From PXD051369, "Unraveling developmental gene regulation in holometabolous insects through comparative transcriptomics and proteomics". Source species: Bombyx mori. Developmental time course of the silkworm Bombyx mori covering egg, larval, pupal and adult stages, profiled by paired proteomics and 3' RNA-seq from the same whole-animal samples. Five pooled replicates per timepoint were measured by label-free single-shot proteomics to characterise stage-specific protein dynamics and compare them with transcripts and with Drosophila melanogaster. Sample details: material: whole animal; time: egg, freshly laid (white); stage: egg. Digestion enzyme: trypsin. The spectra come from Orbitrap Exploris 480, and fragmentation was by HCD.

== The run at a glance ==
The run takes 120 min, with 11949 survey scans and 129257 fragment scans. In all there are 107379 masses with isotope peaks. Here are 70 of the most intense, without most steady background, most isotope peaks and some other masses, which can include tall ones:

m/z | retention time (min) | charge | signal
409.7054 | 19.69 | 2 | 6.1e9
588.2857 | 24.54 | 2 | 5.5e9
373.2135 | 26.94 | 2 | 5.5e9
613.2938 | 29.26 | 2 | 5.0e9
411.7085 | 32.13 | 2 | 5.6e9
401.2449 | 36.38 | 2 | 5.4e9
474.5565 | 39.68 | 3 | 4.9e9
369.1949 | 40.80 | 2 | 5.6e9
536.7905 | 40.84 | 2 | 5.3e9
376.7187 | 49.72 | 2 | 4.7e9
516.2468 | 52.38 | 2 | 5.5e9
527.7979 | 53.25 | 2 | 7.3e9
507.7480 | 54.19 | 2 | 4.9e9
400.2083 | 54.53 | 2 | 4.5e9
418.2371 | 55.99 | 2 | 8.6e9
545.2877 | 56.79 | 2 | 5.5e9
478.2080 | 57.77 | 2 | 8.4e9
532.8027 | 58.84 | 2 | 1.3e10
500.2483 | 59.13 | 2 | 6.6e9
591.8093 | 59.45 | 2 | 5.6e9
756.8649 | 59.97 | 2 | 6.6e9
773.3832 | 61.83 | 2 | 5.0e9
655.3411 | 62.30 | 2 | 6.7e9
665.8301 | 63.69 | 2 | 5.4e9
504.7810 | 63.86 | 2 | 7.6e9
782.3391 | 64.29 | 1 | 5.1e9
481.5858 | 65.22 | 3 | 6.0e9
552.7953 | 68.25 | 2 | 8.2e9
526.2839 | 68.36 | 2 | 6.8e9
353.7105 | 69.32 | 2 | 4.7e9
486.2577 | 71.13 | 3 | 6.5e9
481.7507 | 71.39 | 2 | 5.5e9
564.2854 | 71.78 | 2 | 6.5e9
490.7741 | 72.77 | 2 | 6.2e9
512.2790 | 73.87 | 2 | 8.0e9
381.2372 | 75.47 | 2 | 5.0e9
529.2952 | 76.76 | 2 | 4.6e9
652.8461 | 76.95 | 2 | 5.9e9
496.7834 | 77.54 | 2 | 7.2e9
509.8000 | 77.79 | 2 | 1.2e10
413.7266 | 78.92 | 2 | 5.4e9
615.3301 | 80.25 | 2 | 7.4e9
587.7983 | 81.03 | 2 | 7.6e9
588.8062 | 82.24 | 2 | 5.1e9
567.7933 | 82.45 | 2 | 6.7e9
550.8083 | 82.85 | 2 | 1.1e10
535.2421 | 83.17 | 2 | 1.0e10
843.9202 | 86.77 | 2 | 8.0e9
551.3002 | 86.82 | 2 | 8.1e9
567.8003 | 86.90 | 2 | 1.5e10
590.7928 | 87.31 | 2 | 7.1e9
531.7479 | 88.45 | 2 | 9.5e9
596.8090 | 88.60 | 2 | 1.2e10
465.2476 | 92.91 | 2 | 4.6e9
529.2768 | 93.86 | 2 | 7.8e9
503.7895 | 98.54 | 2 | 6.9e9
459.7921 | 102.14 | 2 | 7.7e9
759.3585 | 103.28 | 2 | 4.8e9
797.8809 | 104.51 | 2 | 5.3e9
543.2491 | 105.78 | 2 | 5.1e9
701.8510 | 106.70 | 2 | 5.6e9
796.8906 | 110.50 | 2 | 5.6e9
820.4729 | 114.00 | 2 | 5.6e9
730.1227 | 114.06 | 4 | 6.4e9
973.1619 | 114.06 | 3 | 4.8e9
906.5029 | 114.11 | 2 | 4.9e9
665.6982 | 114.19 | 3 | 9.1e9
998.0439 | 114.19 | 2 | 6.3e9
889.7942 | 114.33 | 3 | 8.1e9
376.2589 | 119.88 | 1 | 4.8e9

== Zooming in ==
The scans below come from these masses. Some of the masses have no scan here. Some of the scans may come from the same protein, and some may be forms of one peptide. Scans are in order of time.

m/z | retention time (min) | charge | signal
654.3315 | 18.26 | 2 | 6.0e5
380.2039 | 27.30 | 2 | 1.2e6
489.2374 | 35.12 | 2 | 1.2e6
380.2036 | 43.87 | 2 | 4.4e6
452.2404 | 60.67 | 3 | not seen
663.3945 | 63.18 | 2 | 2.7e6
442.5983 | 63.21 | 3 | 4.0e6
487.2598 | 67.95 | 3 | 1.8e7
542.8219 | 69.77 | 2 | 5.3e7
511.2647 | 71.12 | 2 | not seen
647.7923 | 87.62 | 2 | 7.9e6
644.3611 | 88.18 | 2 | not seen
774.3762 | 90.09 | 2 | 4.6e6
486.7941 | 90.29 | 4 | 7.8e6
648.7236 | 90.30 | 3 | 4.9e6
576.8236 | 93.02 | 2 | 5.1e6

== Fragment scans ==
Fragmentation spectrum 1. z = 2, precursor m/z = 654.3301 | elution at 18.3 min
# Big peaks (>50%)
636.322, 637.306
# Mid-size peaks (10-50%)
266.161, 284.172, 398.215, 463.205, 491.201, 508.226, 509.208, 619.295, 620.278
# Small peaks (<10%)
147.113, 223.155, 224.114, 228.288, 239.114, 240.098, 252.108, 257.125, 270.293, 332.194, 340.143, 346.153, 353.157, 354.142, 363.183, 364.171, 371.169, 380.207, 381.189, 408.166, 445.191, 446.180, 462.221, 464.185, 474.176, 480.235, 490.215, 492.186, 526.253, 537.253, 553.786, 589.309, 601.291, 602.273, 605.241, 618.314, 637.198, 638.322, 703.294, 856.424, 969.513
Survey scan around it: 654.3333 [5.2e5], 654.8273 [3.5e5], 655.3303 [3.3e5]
Peak annotations: -
Peptide call: no peptide assigned

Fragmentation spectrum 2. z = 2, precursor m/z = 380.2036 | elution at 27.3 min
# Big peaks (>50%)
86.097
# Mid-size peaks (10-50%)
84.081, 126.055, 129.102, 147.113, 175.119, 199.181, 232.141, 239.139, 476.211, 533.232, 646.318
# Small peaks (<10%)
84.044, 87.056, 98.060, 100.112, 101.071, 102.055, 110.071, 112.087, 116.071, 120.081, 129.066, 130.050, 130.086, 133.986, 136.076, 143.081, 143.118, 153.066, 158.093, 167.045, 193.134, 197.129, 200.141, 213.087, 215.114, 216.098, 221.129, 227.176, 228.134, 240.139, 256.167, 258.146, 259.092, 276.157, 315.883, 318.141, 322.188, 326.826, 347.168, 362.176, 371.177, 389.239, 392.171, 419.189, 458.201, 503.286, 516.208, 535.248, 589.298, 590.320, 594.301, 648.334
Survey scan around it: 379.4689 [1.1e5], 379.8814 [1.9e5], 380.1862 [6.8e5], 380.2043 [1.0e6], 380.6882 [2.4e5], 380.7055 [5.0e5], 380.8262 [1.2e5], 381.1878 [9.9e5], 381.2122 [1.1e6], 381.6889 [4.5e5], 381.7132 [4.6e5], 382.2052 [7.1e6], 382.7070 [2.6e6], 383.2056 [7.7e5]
Peak annotations: 175.119 is y1 +R; 232.141 is y2 +G; 476.211 is y4 +DE; 533.232 is y5 +G; 646.318 is y6 +L; 227.176 is b2 +IL; 158.093 is y1-NH3; 215.114 is y2-NH3; 458.201 is y4-H2O; 516.208 is y5-NH3; 199.181 is a2; 84.044 is Imm-E-H2O; 86.097 is Imm-L/I; 102.055 is Imm-E; 112.087 is Imm-R-NH3
Peptide call: ILGDEGR (0.75)

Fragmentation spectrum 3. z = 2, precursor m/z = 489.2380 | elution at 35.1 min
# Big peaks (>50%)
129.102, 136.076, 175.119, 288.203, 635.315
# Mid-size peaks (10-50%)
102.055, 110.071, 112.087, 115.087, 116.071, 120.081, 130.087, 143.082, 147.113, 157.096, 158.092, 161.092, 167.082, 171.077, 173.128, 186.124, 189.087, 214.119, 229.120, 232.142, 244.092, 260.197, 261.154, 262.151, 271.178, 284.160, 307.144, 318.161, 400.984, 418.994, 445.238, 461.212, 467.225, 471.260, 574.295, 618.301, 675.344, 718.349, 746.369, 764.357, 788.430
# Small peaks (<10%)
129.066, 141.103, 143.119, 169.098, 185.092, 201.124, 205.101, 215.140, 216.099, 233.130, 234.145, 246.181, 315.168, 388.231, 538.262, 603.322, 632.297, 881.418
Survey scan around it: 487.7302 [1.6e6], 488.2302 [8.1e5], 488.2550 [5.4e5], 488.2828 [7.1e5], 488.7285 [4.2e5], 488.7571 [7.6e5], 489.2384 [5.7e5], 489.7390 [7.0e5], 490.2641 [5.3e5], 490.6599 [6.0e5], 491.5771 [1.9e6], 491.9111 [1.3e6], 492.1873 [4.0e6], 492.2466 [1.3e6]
Peak annotations: 175.119 is y1 +R; 467.225 is y3 +YE; 538.262 is y4 +A; 635.315 is y5 +P; 318.161 is y5 2+; 764.357 is y6 +E; 214.119 is b3 +GGV; 158.092 is y1-NH3; 186.124 is a3; 102.055 is Imm-E; 112.087 is Imm-R-NH3; 136.076 is Imm-Y
Peptide call: GGVEPAYER (0.99)

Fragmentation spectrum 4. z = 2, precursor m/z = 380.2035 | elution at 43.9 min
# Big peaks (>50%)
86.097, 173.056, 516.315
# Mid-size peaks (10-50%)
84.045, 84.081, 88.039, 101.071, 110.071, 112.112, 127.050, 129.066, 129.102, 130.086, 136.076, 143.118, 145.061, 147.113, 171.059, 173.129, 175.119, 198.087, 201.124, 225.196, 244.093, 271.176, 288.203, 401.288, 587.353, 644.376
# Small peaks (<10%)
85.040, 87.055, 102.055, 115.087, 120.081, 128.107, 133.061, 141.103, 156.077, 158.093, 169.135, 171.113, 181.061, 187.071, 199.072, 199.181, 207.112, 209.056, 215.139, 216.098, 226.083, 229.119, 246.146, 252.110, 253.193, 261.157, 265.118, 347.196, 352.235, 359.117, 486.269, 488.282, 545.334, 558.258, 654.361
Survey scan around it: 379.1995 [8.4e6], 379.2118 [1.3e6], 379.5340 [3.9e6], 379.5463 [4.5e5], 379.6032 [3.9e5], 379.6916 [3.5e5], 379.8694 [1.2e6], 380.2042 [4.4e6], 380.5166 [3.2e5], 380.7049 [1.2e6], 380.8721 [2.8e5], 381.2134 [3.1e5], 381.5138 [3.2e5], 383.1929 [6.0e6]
Peak annotations: 175.119 is y1 +R; 288.203 is y2 +I; 401.288 is y3 +I; 516.315 is y4 +D; 587.353 is y5 +A; 644.376 is y6 +G; 173.056 is b2 +DG; 244.093 is b3 +A; 359.117 is b4 +D; 158.093 is y1-NH3; 271.176 is y2-NH3; 226.083 is b3-H2O; 88.039 is a1; 145.061 is a2; 216.098 is a3; 101.071 is GA-CO internal; 129.066 is GA internal; 187.071 is AD internal; 201.124 is DI-CO internal; 229.119 is DI internal; 86.097 is Imm-L/I
Peptide call: DGADIIR (0.99)

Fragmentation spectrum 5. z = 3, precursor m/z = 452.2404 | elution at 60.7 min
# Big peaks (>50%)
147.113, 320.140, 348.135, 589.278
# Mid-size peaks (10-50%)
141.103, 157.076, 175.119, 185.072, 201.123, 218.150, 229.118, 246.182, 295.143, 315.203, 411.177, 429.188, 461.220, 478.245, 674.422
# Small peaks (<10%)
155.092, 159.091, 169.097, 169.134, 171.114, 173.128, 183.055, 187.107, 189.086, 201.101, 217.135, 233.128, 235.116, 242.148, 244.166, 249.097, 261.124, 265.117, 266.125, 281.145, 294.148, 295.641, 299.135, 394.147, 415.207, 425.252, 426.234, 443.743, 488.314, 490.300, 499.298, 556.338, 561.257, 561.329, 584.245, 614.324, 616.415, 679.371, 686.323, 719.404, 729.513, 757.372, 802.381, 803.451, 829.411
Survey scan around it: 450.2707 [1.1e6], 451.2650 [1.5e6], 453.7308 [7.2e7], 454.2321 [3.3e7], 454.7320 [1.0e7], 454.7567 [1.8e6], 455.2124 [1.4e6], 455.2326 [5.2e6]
Peak annotations: -
Peptide call: none found

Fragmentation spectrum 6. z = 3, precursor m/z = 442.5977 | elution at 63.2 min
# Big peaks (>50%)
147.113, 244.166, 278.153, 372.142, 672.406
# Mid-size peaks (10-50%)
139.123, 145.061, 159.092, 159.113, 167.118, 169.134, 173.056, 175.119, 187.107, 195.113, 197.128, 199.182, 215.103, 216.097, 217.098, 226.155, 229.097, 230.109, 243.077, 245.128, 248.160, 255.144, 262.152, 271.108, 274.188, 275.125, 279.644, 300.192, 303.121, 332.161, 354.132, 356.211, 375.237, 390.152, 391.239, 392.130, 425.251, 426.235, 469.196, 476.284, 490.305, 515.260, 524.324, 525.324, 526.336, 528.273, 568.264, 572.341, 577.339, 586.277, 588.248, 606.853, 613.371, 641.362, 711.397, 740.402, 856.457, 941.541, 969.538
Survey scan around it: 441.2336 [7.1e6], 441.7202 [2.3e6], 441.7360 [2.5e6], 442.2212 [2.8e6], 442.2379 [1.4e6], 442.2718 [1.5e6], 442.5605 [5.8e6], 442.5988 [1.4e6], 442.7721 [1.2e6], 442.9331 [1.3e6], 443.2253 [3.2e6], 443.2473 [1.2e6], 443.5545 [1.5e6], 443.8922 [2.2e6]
Peak annotations: 147.113 is y1 +K; 244.166 is y2 +P; 572.341 is y5 +SQI; 606.853 is y10 2+; 641.362 is b5; 969.538 is b8 +LSQ; 226.155 is y2-H2O; 199.182 is a2; 613.371 is a5; 941.541 is a8
Peptide call: ILREELSQIPK (0.99)

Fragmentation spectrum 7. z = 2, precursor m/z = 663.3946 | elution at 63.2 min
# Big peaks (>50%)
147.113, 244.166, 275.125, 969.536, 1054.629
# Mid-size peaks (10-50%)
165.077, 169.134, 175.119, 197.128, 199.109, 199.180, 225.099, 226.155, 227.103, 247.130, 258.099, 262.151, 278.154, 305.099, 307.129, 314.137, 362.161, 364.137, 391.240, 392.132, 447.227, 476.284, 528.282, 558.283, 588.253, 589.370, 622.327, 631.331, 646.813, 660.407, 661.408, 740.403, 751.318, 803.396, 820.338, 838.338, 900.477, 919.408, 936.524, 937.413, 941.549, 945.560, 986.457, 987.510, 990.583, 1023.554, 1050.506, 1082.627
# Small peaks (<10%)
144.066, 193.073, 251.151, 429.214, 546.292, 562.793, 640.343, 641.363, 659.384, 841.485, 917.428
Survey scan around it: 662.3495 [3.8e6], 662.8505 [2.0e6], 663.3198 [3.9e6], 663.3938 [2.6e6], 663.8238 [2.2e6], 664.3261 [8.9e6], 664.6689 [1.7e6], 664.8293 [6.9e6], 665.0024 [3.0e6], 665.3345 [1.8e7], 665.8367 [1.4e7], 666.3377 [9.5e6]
The same neutral mass as scan 6, in a different charge state and at about the same time. Shared peaks include that scan's b5, b8, y1 and y2.
Peak annotations: 147.113 is y1 +K; 244.166 is y2 +P; 641.363 is b5; 841.485 is b7 +LS; 969.536 is b8 +Q; 1082.627 is b9 +I; 226.155 is y2-H2O; 199.180 is a2; 941.549 is a8; 1054.629 is a9; 528.282 is LREE internal
Peptide call: ILREELSQIPK (0.98)

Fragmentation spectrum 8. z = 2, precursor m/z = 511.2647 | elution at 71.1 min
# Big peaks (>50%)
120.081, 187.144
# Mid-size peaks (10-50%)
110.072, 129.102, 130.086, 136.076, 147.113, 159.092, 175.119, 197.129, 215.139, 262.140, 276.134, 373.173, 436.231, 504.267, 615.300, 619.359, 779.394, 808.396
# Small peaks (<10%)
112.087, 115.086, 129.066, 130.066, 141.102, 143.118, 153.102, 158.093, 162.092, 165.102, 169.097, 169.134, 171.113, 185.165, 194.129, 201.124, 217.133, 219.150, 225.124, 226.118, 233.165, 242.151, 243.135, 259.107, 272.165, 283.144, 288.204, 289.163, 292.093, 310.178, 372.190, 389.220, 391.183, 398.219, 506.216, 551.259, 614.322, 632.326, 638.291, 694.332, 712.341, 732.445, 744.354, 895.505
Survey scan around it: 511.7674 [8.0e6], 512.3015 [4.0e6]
Peak annotations: 147.113 is y1 +K; 262.140 is y2 +D; 391.183 is y3 +E; 504.267 is y4 +L; 632.326 is y5 +Q; 779.394 is y6 +F; 243.135 is b2 +EI; 129.102 is y1-H2O; 130.086 is y1-NH3; 373.173 is y3-H2O; 615.300 is y5-NH3; 225.124 is b2-H2O; 372.190 is b3-H2O; 614.322 is b5-NH3; 215.139 is a2; 389.220 is IFQ internal; 120.081 is Imm-F
Peptide call: EIFQLEDK (0.99)

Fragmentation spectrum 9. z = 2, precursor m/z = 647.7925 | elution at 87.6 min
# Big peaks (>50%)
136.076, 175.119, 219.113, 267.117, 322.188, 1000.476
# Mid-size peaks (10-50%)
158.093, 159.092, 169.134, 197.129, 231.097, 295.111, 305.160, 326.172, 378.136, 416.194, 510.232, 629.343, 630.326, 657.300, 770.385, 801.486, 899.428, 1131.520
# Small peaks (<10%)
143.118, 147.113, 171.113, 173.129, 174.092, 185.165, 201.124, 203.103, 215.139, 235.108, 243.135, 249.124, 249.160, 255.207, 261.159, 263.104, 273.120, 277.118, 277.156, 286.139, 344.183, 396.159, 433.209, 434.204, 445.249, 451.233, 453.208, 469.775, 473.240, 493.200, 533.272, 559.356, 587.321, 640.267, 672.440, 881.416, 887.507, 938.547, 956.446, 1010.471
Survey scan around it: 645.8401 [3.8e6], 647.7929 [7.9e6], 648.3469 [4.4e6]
Peak annotations: 175.119 is y1 +R; 453.208 is y3 +YD; 510.232 is y4 +G; 657.300 is y5 +F; 770.385 is y6 +L; 899.428 is y7 +E; 1000.476 is y8 +T; 1131.520 is y9 +M; 295.111 is b2 +YM; 396.159 is b3 +T; 158.093 is y1-NH3; 273.120 is y2-NH3; 640.267 is y5-NH3; 881.416 is y7-H2O; 267.117 is a2; 203.103 is TE-CO internal; 215.139 is EL-CO internal; 231.097 is TE internal; 243.135 is EL internal; 261.159 is LF internal; 326.172 is TEL-H2O internal; 344.183 is TEL internal; 136.076 is Imm-Y
Peptide call: YMTELFGYDR (0.99)

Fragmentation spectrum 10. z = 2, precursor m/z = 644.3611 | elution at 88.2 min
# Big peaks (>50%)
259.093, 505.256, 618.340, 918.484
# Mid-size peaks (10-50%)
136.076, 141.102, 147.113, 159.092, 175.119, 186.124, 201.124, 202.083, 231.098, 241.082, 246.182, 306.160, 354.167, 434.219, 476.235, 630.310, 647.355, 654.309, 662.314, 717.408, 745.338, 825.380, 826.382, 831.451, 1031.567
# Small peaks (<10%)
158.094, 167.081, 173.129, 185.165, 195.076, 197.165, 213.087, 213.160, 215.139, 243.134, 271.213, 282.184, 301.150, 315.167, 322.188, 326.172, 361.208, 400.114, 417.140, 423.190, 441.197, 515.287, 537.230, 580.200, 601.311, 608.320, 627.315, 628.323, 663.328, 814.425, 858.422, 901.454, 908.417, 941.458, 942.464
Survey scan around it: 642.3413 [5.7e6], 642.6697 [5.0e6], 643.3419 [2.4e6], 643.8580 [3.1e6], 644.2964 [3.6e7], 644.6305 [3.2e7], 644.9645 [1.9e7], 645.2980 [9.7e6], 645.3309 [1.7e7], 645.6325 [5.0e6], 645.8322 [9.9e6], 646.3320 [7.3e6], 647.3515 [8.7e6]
Peak annotations: -
Peptide call: none found

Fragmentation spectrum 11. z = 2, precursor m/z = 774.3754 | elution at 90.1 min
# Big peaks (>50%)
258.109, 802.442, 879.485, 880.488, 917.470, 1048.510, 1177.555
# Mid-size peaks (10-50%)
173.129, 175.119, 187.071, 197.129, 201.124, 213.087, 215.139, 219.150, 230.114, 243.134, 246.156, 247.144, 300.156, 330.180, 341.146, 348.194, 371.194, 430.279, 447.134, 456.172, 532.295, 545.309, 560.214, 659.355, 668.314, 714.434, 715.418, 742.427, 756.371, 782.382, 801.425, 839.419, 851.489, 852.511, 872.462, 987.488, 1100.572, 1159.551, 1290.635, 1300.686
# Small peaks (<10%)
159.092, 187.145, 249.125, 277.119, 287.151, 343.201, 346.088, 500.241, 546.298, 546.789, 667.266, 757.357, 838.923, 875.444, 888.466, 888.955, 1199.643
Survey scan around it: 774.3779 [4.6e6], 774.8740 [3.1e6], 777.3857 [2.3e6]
Peak annotations: 175.119 is y1 +R; 246.156 is y2 +A; 430.279 is y4 +AL; 545.309 is y5 +D; 715.418 is y7 +GL; 802.442 is y8 +S; 917.470 is y9 +D; 1048.510 is y10 +M; 1177.555 is y11 +E; 1290.635 is y12 +L; 258.109 is b3 +AGE; 371.194 is b4 +L; 500.241 is b5 +E; 1159.551 is y11-H2O; 230.114 is a3; 343.201 is a4; 187.071 is GE internal; 215.139 is EL-CO internal; 243.134 is EL internal; 300.156 is GEL internal
Peptide call: AGELEMDSGLDALAR (0.99)

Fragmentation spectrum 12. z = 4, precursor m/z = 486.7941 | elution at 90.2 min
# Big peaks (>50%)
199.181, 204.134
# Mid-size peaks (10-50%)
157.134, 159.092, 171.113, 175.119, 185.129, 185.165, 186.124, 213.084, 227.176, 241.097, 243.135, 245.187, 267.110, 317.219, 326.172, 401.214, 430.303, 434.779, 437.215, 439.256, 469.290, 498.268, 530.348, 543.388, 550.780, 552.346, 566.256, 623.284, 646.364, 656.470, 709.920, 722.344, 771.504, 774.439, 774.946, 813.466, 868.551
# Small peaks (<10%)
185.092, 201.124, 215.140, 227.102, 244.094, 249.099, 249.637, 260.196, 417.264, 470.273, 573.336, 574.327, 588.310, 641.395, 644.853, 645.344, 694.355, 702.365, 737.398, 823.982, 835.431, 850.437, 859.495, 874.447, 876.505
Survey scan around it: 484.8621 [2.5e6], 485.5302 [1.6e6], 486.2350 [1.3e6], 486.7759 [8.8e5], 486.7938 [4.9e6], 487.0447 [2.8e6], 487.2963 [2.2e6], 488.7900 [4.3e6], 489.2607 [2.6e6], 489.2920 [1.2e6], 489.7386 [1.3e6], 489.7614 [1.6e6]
Peak annotations: 204.134 is y2 +GK; 317.219 is y3 +L; 430.303 is y4 +I; 543.388 is y5 +L; 656.470 is y6 +I; 771.504 is y7 +D; 868.551 is y8 +P; 434.779 is y8 2+; 641.395 is y12 2+; 709.920 is y13 2+ +H; 774.439 is y14 2+ +E; 823.982 is y15 2+ +V; 859.495 is y16 2+ +A; 573.336 is y16 3+; 227.176 is b2 +LL; 644.853 is b12 2+; 186.124 is y2-H2O; 199.181 is a2; 326.172 is PDI internal; 437.215 is AVEH internal; 439.256 is PDIL internal; 774.946 is y14 2+ iso1
Peptide call: LLAVEHEGVKPDILILGK (0.99)

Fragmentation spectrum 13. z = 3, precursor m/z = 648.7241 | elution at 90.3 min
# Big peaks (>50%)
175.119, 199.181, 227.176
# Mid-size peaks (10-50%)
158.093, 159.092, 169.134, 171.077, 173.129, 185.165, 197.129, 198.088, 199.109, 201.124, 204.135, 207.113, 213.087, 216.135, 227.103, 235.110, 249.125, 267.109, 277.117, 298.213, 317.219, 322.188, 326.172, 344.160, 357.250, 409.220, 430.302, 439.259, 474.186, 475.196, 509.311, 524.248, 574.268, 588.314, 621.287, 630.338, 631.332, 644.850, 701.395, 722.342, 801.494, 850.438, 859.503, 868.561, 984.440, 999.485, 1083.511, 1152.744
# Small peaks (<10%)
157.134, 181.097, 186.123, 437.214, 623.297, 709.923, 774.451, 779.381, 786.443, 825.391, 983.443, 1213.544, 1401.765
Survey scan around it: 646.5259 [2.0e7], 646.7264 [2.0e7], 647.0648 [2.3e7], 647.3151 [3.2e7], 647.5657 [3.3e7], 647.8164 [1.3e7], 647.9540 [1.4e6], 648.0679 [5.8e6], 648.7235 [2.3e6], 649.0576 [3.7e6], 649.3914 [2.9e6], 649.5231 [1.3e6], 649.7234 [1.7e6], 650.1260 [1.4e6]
Same neutral mass as scan 12, at another charge and at about the same time. The peaks in common include scan 12's b12 2+, y2, y3, y4, y8, y13 2+, y14 2+ and y16 2+.
Peak annotations: 204.135 is y2 +GK; 317.219 is y3 +L; 430.302 is y4 +I; 868.561 is y8; 1152.744 is y11 +GVK; 709.923 is y13 2+ +HE; 774.451 is y14 2+ +E; 859.503 is y16 2+ +AV; 227.176 is b2 +LL; 298.213 is b3 +A; 644.850 is b12 2+; 1401.765 is b13 +I; 701.395 is b13 2+; 186.123 is y2-H2O; 199.181 is a2; 326.172 is PDI internal; 437.214 is AVEH internal; 439.259 is PDIL internal
Peptide call: LLAVEHEGVKPDILILGK (0.99)

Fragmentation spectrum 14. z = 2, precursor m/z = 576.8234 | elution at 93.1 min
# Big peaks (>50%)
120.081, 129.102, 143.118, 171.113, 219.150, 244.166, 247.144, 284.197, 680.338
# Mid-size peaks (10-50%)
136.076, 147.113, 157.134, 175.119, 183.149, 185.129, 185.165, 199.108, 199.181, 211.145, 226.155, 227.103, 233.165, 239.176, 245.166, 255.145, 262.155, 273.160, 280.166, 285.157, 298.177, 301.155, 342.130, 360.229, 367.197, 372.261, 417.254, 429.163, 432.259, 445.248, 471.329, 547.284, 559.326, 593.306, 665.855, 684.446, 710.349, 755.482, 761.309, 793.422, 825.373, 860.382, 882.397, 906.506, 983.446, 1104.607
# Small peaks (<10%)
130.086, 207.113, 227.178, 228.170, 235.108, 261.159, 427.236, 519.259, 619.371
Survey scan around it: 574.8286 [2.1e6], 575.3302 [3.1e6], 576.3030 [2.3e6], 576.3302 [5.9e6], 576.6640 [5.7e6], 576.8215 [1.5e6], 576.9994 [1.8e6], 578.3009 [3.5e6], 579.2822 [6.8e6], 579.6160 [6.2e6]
Peak annotations: 175.119 is y1 +R; 593.306 is y5; 680.338 is y6 +S; 793.422 is y7 +L; 906.506 is y8 +L; 247.144 is b2 +VF; 360.229 is b3 +L; 255.145 is y2-NH3; 445.248 is y8-NH3 2+; 219.150 is a2; 120.081 is Imm-F; 136.076 is Imm-Y
Peptide call: VFLLSSYAPR (0.99)
Probable second peptide in the scan: VALLPEDSFANVVKPK (3+, m/z 576.33): 147.113 is y1; 171.113 is b2; 244.166 is y2; 284.197 is b3; 372.261 is y3; 471.329 is y4; 684.446 is y6; 755.482 is y7; 1104.607 is y10

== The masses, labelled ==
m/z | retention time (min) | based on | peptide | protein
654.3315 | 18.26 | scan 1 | unknown | -
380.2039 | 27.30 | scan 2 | ILGDEGR (uncertain) | Nucleolar protein 10 (A0A8R2QS21), if the peptide is right
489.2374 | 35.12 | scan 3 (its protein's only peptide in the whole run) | GGVEPAYER | SAFB-like transcription modulator (A0A8R2LV84) (rests on one peptide)
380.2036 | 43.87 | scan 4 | DGADIIR | Ornithine aminotransferase (A0A8R2ASW3)
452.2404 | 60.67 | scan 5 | unknown | -
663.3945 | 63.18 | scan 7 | ILREELSQIPK | Ornithine aminotransferase (A0A8R2ASW3)
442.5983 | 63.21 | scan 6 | ILREELSQIPK | Ornithine aminotransferase (A0A8R2ASW3)
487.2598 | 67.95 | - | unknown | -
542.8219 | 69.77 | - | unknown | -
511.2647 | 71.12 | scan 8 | EIFQLEDK | Ornithine aminotransferase (A0A8R2ASW3)
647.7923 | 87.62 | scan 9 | YMTELFGYDR | Ornithine aminotransferase (A0A8R2ASW3)
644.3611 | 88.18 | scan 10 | unknown | -
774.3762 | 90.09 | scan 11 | AGELEMDSGLDALAR | EF-hand domain-containing protein (A0A8R1WK95)
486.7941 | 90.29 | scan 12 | LLAVEHEGVKPDILILGK | Ornithine aminotransferase (A0A8R2ASW3)
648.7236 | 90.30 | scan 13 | LLAVEHEGVKPDILILGK | Ornithine aminotransferase (A0A8R2ASW3)
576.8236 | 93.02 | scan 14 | VFLLSSYAPR | Nucleolar protein 10 (A0A8R2QS21)

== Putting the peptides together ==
- Scans 4, 6, 7, 8, 9, 12 and 13: 5 peptides of Ornithine aminotransferase (101738901, A0A8R2ASW3). These scans cover residues 10-17, 94-103, 243-260, 323-333 and 393-399 of its 407 residues.